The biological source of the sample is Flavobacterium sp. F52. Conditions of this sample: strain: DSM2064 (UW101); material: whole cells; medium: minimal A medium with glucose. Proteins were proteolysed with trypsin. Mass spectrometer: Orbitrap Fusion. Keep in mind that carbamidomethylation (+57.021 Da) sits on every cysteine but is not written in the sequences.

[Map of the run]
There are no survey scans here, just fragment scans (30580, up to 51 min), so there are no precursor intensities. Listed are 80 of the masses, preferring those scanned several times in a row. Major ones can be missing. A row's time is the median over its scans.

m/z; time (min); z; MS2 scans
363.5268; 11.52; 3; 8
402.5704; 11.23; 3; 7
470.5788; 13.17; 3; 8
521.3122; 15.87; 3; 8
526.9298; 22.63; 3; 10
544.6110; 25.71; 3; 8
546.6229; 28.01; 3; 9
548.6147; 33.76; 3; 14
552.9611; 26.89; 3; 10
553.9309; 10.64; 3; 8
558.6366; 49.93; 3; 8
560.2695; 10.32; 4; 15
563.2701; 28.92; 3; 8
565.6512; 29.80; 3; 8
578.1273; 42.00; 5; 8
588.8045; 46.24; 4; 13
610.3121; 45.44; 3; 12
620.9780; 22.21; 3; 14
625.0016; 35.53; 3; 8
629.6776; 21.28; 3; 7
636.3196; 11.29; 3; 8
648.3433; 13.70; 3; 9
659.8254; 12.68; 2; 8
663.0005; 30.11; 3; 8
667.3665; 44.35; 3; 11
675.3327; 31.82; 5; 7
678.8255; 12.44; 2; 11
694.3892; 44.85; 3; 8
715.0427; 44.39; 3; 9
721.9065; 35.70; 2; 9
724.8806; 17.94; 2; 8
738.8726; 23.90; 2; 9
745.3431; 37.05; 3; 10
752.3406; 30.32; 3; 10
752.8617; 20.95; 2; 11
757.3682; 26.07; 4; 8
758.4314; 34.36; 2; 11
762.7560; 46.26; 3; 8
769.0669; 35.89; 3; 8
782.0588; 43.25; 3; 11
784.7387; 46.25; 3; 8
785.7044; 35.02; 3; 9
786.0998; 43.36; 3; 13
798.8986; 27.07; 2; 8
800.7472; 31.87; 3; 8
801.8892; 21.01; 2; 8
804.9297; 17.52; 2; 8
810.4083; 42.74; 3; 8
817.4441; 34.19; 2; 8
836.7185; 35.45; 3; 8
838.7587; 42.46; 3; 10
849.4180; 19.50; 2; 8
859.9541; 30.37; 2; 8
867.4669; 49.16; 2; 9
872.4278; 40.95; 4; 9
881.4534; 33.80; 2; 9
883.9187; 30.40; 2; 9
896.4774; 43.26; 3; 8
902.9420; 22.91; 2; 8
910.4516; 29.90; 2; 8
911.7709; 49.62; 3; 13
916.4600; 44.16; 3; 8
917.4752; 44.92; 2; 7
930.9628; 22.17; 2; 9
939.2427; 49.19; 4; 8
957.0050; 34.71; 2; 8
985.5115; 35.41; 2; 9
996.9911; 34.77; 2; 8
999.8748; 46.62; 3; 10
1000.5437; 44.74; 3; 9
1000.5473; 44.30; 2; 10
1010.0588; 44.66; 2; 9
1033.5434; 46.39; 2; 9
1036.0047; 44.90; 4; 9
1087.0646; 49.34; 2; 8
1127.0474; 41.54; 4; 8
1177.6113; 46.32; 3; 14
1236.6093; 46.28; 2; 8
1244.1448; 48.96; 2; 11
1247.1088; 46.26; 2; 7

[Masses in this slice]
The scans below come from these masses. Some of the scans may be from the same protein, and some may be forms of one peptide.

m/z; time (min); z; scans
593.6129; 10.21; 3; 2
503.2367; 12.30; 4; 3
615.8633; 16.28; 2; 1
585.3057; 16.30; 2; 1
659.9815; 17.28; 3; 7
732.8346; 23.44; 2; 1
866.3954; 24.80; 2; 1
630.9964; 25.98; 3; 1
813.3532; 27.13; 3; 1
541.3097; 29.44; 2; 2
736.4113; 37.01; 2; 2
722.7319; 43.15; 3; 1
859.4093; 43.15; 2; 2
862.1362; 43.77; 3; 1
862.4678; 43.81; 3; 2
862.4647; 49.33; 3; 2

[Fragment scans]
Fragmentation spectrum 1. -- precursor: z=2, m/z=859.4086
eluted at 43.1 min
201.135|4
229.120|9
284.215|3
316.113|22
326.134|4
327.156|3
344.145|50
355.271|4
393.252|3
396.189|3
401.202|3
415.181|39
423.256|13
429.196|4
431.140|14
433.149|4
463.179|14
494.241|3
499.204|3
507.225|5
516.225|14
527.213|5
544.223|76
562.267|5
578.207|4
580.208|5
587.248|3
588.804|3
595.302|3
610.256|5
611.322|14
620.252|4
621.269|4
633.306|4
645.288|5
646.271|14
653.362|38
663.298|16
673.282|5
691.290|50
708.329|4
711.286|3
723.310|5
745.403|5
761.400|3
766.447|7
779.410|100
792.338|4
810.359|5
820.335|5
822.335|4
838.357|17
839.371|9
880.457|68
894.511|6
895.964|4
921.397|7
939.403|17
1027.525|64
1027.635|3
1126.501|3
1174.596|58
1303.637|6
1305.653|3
Fragment ions: {"b2": 229.120, "int. DAE": 316.113, "b3-H2O": 326.134, "b3": 344.145, "int. FFT": 396.189, "b4": 415.181, "y3": 423.256, "int. LDAE": 429.196, "int. DAEF": 463.179, "b5": 544.223, "y5": 611.322, "int. PAGMYI": 633.306, "a6": 663.298, "b6-H2O": 673.282, "b6": 691.290, "y7": 779.410, "a7": 810.359, "b7": 838.357, "y8": 880.457, "b8-H2O": 921.397, "b8": 939.403, "y9": 1027.525, "y10": 1174.596, "y11": 1303.637}
Sequence: DLDAEFFTPAGMYIK, 0.99

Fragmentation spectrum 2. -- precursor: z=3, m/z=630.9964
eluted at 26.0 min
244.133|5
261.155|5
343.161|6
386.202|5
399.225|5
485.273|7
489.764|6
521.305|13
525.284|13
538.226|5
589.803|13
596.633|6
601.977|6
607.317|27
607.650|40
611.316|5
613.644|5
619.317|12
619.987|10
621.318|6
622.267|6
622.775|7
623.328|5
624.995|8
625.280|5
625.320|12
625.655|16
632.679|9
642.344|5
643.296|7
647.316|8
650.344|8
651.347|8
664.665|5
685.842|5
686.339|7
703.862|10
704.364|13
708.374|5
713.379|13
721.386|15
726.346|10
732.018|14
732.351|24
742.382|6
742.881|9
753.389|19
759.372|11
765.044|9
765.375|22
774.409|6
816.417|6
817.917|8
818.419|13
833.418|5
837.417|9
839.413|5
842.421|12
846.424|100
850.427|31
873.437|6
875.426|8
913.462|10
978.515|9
Fragment ions: {"y2": 261.155, "b4": 386.202, "int. GEVI": 399.225, "b5": 485.273, "y8++": 489.764, "y4": 521.305, "y9++": 525.284, "y10++": 589.803, "y16+++": 607.317, "y16+++ M+1": 607.650, "b12++": 621.318, "parent-H2O+++": 624.995, "parent-NH3+++": 625.320, "parent-NH3+++ M+1": 625.655, "y11++": 647.316, "y5": 650.344, "b13++": 685.842, "b13++ M+1": 686.339, "y12++": 703.862, "y6-NH3": 704.364, "b7": 713.379, "y6": 721.386, "b14++": 742.382, "b14++ M+1": 742.881, "y13++": 753.389, "y14++": 817.917, "y14++ M+1": 818.419, "y15-H2O++": 837.417, "b8": 842.421, "y15++": 846.424, "y7": 850.427, "b9": 913.462, "y8": 978.515}
Sequence: AKGEVIDEAKEAELFNK, 0.99

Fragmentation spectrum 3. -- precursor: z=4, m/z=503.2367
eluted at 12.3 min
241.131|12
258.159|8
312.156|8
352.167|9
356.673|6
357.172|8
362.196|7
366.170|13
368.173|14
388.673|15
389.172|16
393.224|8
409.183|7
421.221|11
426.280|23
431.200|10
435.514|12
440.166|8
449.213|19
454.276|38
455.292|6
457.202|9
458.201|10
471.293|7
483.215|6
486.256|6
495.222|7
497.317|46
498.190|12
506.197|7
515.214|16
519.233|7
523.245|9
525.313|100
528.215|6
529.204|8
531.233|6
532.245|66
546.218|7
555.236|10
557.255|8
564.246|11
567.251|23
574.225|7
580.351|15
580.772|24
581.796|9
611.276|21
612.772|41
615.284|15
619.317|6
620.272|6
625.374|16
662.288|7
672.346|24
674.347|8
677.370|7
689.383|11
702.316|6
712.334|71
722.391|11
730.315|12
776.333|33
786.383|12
Fragment ions: {"b2-NH3": 241.131, "int. PVD": 312.156, "y8-CH4SO++": 356.673, "y8++": 388.673, "a4": 426.280, "int. PVDH": 449.213, "b4": 454.276, "y9++": 457.202, "y5-NH3": 458.201, "a5": 497.317, "y10-NH3++": 506.197, "y6-NH3": 515.214, "b5": 525.313, "y6": 532.245, "y11-H2O++": 555.236, "y11++": 564.246, "y12-CH4SO++": 580.772, "y12++": 612.772, "y7-CH4SO": 615.284, "b6": 672.346, "y8-CH4SO": 712.334, "b7-CH4SO": 722.391, "y8": 776.333, "b7": 786.383}
Sequence: TRPVAM[+15.9949]NPVDHPM[+15.9949]GGGEGR, 0.99
Protein: Large ribosomal subunit protein uL2 (rplB, A0AAC9D0A3, Flavobacterium anhuiense)

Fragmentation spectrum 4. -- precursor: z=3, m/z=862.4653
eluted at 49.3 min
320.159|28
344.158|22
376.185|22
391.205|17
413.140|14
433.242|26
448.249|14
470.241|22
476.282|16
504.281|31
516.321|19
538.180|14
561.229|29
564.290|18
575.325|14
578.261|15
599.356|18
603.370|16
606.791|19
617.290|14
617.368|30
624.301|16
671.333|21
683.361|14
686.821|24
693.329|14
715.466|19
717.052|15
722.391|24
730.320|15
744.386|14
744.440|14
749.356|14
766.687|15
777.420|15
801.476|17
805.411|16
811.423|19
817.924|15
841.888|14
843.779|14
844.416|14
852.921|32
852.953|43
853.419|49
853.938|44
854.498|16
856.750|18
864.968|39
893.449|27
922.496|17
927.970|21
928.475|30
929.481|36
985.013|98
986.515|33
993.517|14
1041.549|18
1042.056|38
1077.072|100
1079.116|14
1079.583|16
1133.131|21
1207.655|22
Fragment ions: {"b3": 320.159, "b4": 433.242, "a5": 476.282, "b5": 504.281, "b6-H2O": 599.356, "b6": 617.368, "b8": 801.476, "y15++": 811.423, "y17++": 928.475, "y18++": 985.013, "y19++": 1041.549, "y19++ M+1": 1042.056, "y20++": 1077.072}
Sequence: TAFIALLAYADGEKTYIIAQN[+0.9840]GLK, 0.85
Protein: Large ribosomal subunit protein uL2 (rplB, A0AAC9D0A3, Flavobacterium anhuiense)

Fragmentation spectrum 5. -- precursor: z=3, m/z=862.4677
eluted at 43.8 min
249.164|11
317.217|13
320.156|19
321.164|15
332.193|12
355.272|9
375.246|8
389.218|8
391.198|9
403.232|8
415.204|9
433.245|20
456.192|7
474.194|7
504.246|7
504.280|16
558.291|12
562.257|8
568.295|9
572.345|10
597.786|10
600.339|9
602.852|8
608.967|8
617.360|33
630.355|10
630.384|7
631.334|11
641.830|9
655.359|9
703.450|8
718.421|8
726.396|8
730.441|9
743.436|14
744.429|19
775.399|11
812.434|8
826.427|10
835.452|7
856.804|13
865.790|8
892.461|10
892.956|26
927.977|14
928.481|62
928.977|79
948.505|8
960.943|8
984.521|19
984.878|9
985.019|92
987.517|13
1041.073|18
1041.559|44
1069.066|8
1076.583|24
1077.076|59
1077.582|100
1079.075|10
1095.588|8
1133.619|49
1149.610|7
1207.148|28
Same precursor as scan 4, but 6 min earlier. Shared peaks include scan 4's b3, b4, b5, b6, y17++, y18++, y19++ and y20++.
Fragment ions: {"y3": 317.217, "b3": 320.156, "int. AFI": 332.193, "int. AFIA": 403.232, "b4": 433.245, "b5": 504.280, "b6": 617.360, "y6": 631.334, "b7": 730.441, "y7": 744.429, "parent-NH3+++": 856.804, "y16++": 892.956, "y17++": 928.481, "y17++ M+1": 928.977, "y18++": 985.019, "y19++": 1041.559, "b20-NH3++": 1069.066, "y20++": 1077.076, "b20++": 1077.582, "y21++": 1133.619, "y22++": 1207.148}
Sequence: TAFIALLAYADGEKTYIIAQN[+0.9840]GLK, 0.65
Protein: Large ribosomal subunit protein uL2 (rplB, A0AAC9D0A3, Flavobacterium anhuiense), if the peptide is right

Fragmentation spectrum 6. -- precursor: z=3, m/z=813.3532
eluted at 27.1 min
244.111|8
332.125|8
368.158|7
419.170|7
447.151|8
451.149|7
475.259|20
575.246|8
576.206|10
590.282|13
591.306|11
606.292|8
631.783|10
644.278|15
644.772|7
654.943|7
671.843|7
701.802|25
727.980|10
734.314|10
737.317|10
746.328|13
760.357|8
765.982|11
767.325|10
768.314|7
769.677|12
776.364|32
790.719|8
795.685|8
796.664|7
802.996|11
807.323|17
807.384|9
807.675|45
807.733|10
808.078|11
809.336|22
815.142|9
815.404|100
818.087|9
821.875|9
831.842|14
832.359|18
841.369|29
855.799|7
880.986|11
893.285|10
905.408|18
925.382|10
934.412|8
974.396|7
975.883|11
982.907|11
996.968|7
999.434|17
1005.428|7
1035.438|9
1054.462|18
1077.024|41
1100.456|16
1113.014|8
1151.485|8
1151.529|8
Fragment ions: {"b3": 332.125, "b4": 447.151, "y5": 475.259, "b5": 575.246, "y6": 590.282, "y11++": 644.278, "b11++": 644.772, "b12++": 701.802, "y13++": 737.317, "b13++": 767.325, "y7": 776.364, "parent-NH3+++": 807.675, "b14++": 831.842, "y8": 905.408, "b10": 1151.485}
Sequence: MAEDKNYLADHNMEWN[+0.9840]GGSVR, 0.98

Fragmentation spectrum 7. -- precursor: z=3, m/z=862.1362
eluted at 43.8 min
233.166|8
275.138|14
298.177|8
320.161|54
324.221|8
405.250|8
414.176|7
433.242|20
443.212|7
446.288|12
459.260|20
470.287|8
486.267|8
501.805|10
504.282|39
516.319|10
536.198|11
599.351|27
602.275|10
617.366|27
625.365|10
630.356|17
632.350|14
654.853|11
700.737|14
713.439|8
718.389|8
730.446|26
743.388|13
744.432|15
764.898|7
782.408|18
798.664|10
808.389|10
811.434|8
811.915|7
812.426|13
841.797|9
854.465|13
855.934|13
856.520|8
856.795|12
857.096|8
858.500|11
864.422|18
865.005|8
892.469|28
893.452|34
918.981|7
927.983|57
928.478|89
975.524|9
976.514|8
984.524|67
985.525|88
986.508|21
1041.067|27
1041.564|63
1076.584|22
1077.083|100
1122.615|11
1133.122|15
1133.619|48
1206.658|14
Against scan 4, the neutral mass is about 0.99 Da lighter. Recurring here: scan 4's b3, b4, b5 and b6. Moved by the same mass, divided by the ion's charge: scan 4's y17++ to 927.983, y18++ to 984.524, y19++ to 1041.067, y20++ to 1076.584.
Fragment ions: {"b3": 320.161, "a4": 405.250, "b4": 433.242, "b5-H2O": 486.267, "b5": 504.282, "b6-H2O": 599.351, "b6": 617.366, "y6": 630.356, "b7": 730.446, "b16-H2O++": 855.934, "y8": 856.520, "y16++": 892.469, "y17-H2O++": 918.981, "y17++": 927.983, "y17++ M+1": 928.478, "y18-H2O++": 975.524, "y18++": 984.524, "y19++": 1041.067, "y19++ M+1": 1041.564, "y20++": 1076.584, "y21++": 1133.122, "y22++": 1206.658}
Sequence: TAFIALLAYADGEKTYIIAQNGLK, 0.90
Protein: Large ribosomal subunit protein uL2 (rplB, A0AAC9D0A3, Flavobacterium anhuiense)

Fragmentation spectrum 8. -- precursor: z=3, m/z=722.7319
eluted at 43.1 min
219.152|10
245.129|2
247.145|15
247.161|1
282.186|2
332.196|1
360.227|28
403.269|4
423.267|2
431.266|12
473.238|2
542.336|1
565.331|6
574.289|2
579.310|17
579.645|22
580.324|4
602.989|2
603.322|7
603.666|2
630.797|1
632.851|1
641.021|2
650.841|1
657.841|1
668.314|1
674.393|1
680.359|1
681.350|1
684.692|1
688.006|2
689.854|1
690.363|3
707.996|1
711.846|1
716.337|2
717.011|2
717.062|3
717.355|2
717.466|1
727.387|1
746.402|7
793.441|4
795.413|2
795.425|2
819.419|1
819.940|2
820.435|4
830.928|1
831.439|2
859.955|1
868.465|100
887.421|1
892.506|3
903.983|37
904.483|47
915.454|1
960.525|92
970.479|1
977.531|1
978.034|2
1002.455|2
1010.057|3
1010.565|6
Fragment ions: {"a2": 219.152, "int. PF": 245.129, "b2": 247.145, "b3": 360.227, "a4": 403.269, "y3": 423.267, "b4": 431.266, "int. PFID": 473.238, "y5": 565.331, "y16+++": 602.989, "y6": 680.359, "y12-NH3++": 681.350, "y12++": 689.854, "parent-NH3+++": 717.062, "y13++": 746.402, "y7": 793.441, "y14++": 819.940, "y14++ M+1": 820.435, "y15-NH3++": 859.955, "y15++": 868.465, "y8": 892.506, "y16++": 903.983, "y16++ M+1": 904.483, "y17++": 960.525, "y18++": 1010.057, "y18++ M+1": 1010.565}
Sequence: FVLAPFIDENKVLDAAYLK, 0.99

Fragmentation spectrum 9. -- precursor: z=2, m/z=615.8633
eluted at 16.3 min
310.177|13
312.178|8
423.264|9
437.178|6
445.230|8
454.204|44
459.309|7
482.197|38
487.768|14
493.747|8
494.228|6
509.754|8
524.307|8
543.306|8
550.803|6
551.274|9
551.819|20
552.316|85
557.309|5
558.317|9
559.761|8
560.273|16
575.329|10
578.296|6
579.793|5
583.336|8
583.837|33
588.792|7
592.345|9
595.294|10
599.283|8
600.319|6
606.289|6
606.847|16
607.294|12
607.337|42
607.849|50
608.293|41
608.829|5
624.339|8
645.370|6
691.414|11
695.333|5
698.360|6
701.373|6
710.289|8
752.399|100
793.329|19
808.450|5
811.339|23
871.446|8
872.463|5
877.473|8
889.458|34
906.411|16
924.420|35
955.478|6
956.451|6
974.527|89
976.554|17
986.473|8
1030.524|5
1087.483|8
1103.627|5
Fragment ions: {"y9++": 487.768, "y10-NH3++": 543.306, "y10++": 551.819, "y5": 592.345, "y6": 691.414, "y8": 877.473, "y9": 974.527}
Sequence: KKPADVGLFQK, 0.99

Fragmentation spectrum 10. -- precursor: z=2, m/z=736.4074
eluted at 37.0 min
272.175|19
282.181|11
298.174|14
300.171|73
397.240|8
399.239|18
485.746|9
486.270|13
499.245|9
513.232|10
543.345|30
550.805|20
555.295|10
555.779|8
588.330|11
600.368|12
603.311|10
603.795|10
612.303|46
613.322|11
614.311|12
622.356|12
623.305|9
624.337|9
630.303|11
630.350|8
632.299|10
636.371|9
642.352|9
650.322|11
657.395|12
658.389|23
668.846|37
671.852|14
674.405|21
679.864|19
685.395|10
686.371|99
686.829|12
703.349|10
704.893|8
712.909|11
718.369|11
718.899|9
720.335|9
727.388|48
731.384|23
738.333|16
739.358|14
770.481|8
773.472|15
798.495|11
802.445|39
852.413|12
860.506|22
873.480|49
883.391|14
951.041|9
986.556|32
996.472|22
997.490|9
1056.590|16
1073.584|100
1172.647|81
Fragment ions: {"a2": 272.175, "int. PSI": 298.174, "b2": 300.171, "b3": 399.239, "b4": 486.270, "y5": 543.345, "b5-H2O": 555.295, "y6": 657.395, "y12++": 679.864, "y7": 770.481, "y9": 986.556, "y10": 1073.584, "y11": 1172.647}
Sequence: IWVSSELNPSIVK, 0.99
Likely co-fragmented peptide: GYAQKGDYLINLAAMPIKDK, 3+, precursor 737.06. Ions: y5 600.368, b7 720.335, y7 802.445, b8 883.391, b9 996.472

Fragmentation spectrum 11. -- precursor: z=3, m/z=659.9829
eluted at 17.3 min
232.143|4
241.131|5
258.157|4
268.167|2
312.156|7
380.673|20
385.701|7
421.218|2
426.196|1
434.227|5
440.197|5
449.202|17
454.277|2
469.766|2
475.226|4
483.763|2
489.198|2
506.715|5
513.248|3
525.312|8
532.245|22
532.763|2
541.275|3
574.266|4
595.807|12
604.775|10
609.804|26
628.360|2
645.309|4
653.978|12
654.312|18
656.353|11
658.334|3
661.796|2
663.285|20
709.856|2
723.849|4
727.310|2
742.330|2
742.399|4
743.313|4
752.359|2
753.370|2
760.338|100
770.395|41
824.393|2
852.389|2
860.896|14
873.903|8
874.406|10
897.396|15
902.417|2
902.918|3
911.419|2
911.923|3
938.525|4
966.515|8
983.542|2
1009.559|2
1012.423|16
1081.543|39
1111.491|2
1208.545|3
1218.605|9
Relative to scan 3, the neutral mass is about 31.99 Da lighter. Shared peaks include that scan's b4, b5 and y6.
Fragment ions: {"y2": 232.143, "b2-NH3": 241.131, "b2": 258.157, "int. PVA": 268.167, "int. PVD": 312.156, "y8++": 380.673, "b7++": 385.701, "int. NPVD": 426.196, "b8++": 434.227, "y9-H2O++": 440.197, "y9++": 449.202, "b4": 454.277, "y5": 475.226, "b9++": 483.763, "y10++": 506.715, "int. PVAMN": 513.248, "b5": 525.312, "y6": 532.245, "b10-NH3++": 532.763, "b10++": 541.275, "y17+++": 574.266, "y12++": 604.775, "b11++": 609.804, "a6": 628.360, "parent-H2O+++": 653.978, "parent-NH3+++": 654.312, "b6": 656.353, "b12++": 658.334, "y13++": 661.796, "y7": 663.285, "b13++": 723.849, "y14++": 727.310, "y8-H2O": 742.330, "a7": 742.399, "y8-NH3": 743.313, "b14++": 752.359, "b7-NH3": 753.370, "y8": 760.338, "b7": 770.395, "y17-NH3++": 852.389, "y17++": 860.896, "b17++": 873.903, "b17++ M+1": 874.406, "y9": 897.396, "b18++": 902.417, "b18++ M+1": 902.918, "a9": 938.525, "b9": 966.515, "y10": 1012.423, "b10": 1081.543, "y11": 1111.491, "y12": 1208.545, "b11": 1218.605}
Sequence: TRPVAMNPVDHPMGGGEGR, 0.99
Protein: Large ribosomal subunit protein uL2 (rplB, A0AAC9D0A3, Flavobacterium anhuiense)

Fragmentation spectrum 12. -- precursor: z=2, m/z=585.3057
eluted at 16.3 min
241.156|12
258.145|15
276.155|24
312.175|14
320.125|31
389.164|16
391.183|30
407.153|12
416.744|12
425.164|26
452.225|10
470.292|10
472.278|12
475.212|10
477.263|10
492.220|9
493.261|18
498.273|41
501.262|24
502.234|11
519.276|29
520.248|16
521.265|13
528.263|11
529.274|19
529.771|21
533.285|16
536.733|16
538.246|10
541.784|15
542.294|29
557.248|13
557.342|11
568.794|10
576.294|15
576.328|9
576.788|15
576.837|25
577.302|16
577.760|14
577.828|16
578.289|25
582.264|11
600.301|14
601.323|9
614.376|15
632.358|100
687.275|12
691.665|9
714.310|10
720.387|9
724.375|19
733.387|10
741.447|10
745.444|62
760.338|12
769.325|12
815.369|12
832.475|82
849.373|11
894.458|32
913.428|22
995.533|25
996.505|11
Fragment ions: {"y2-H2O": 258.145, "y2": 276.155, "b3-H2O": 320.125, "y3": 391.183, "b4-H2O": 407.153, "y7++": 416.744, "b4": 425.164, "int. LIKD": 470.292, "y8++": 498.273, "y4-H2O": 501.262, "y4": 519.276, "b5-H2O": 520.248, "y9-NH3++": 533.285, "b5": 538.246, "y9++": 541.784, "parent-H2O++": 576.294, "parent-NH3++": 576.788, "y5": 632.358, "y6": 745.444, "y7": 832.475, "b8": 894.458, "y8": 995.533}
Sequence: SSYSLIKDEK, 0.99
Protein: histidine kinase (SAMN02927916_0969, A0ABY0LER9, Flavobacterium anhuiense)

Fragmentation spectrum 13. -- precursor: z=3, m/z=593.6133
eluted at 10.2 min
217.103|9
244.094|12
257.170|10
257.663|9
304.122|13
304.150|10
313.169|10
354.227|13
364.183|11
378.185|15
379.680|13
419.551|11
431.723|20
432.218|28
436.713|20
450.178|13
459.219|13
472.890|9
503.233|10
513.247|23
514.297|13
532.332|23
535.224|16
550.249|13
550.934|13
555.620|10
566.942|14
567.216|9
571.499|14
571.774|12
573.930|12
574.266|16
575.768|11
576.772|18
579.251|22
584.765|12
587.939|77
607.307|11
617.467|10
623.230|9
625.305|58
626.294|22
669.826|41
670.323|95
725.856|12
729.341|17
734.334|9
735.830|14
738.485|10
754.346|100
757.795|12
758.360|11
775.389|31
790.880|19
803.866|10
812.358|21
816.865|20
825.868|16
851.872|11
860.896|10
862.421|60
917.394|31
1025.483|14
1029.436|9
Fragment ions: {"b6-H2O++": 304.150, "y6-NH3++": 379.680, "y7++": 431.723, "y8++": 513.247, "y4-NH3": 514.297, "parent-NH3+++": 587.939, "b6": 625.305, "b7": 754.346, "y6-NH3": 758.360, "y6": 775.389, "b14++": 816.865, "y7": 862.421, "b8": 917.394, "y8": 1025.483}
Sequence: RPGAENEYSDEQKQK, 0.90

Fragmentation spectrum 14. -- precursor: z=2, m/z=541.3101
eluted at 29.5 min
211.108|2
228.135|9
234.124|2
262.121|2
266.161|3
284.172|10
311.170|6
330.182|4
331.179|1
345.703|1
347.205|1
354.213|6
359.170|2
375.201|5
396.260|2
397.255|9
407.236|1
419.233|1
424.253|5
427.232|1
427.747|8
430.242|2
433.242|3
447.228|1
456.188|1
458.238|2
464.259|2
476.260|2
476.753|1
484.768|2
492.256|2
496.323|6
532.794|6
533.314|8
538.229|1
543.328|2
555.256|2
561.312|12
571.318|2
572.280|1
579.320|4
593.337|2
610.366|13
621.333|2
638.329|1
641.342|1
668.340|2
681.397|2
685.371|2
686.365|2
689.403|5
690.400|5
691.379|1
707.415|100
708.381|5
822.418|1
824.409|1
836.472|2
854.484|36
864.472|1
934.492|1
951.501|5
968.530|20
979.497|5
Fragment ions: {"b2-NH3": 211.108, "b2": 228.135, "int. NF-CO": 234.124, "int. NF": 262.121, "y2-H2O": 266.161, "y2": 284.172, "int. PNV": 311.170, "y6-NH3++": 345.703, "a3": 347.205, "y6++": 354.213, "int. NFP": 359.170, "b3": 375.201, "y3": 397.255, "y7-NH3++": 419.233, "int. PNVL": 424.253, "y7++": 427.747, "int. FPNV": 458.238, "int. NVLH": 464.259, "y8-NH3++": 476.260, "y8++": 484.768, "y4": 496.323, "parent-NH3++": 532.794, "int. PNVLH": 561.312, "y5-NH3": 593.337, "y5": 610.366, "b6-NH3": 668.340, "b6": 685.371, "y6": 707.415, "y7": 854.484, "y8-NH3": 951.501, "y8": 968.530}
Sequence: INFPNVLHK, 0.99

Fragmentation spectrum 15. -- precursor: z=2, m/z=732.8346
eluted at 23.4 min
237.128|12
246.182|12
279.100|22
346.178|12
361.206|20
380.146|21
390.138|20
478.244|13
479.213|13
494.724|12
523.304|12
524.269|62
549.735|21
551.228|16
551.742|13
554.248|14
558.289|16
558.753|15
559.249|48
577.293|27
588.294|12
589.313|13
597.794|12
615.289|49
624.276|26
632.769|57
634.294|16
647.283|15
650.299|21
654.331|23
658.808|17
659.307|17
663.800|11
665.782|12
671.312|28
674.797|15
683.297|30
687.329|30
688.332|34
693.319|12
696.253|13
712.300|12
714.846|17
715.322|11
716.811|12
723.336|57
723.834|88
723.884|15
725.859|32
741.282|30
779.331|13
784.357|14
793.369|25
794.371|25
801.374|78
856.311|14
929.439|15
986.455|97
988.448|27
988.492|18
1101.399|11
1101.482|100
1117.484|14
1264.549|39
Fragment ions: {"y2": 246.182, "b3-H2O": 346.178, "y3": 361.206, "int. TYD": 380.146, "b4": 479.213, "y4": 524.269, "y10++": 632.769, "y11-NH3++": 674.797, "y11++": 683.297, "y5": 687.329, "parent-H2O++": 723.834, "y6-NH3": 784.357, "y6": 801.374, "y7": 929.439, "y8": 986.455, "y9": 1101.482, "y10": 1264.549}
Sequence: VTYDGQNYYDVK, 0.99

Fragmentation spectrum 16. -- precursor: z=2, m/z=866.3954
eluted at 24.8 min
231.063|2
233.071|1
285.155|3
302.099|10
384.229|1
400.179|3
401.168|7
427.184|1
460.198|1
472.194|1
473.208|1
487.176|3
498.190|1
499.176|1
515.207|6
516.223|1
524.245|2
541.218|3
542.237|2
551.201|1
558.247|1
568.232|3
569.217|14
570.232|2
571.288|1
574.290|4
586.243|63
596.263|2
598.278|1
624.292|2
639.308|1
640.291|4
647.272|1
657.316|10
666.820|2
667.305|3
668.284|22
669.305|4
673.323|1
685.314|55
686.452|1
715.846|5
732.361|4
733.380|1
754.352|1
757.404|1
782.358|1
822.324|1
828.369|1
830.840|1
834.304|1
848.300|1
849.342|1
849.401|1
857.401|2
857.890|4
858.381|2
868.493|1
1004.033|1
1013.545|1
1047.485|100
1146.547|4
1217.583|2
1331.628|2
Fragment ions: {"b2": 231.063, "int. AVN": 285.155, "b3": 302.099, "int. DAVN": 400.179, "b4": 401.168, "b5-NH3": 498.190, "b5": 515.207, "y11++": 524.245, "a6": 558.247, "b6-H2O": 568.232, "b6-NH3": 569.217, "y6": 574.290, "b6": 586.243, "y14-H2O++": 657.316, "b7-H2O": 667.305, "b7-NH3": 668.284, "b7": 685.314, "y15++": 715.846, "y8": 732.361, "b8": 782.358, "parent-H2O++": 857.401, "parent-NH3++": 857.890, "y11": 1047.485, "y12": 1146.547, "y13": 1217.583, "y14": 1331.628}
Sequence: DDAVNAVPSMGTPTGGSR, 0.99

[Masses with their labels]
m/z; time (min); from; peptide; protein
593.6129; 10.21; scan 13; RPGAENEYSDEQKQK; -
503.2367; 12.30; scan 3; TRPVAM[+15.9949]NPVDHPM[+15.9949]GGGEGR; rplB
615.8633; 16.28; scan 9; KKPADVGLFQK; -
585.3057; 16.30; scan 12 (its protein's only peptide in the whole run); SSYSLIKDEK; histidine kinase (A0ABY0LER9) (rests on one peptide)
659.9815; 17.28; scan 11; TRPVAMNPVDHPMGGGEGR; rplB
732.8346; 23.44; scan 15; VTYDGQNYYDVK; -
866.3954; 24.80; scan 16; DDAVNAVPSMGTPTGGSR; -
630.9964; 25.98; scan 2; AKGEVIDEAKEAELFNK; -
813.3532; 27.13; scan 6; MAEDKNYLADHNMEWN[+0.9840]GGSVR; -
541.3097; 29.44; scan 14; INFPNVLHK; -
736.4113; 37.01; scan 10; IWVSSELNPSIVK; -
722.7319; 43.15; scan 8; FVLAPFIDENKVLDAAYLK; -
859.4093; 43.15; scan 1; DLDAEFFTPAGMYIK; -
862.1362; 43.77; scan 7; TAFIALLAYADGEKTYIIAQNGLK; rplB
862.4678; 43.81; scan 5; TAFIALLAYADGEKTYIIAQN[+0.9840]GLK (uncertain); rplB, if the peptide is right
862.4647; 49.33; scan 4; TAFIALLAYADGEKTYIIAQN[+0.9840]GLK; rplB

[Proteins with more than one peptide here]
- Scans 3, 4, 7 and 11: 2 peptides of Large ribosomal subunit protein uL2 (rplB, A0AAC9D0A3, Flavobacterium anhuiense). These scans cover residues 88-111 and 220-238 of its 274 residues. Scan 5 may belong here too.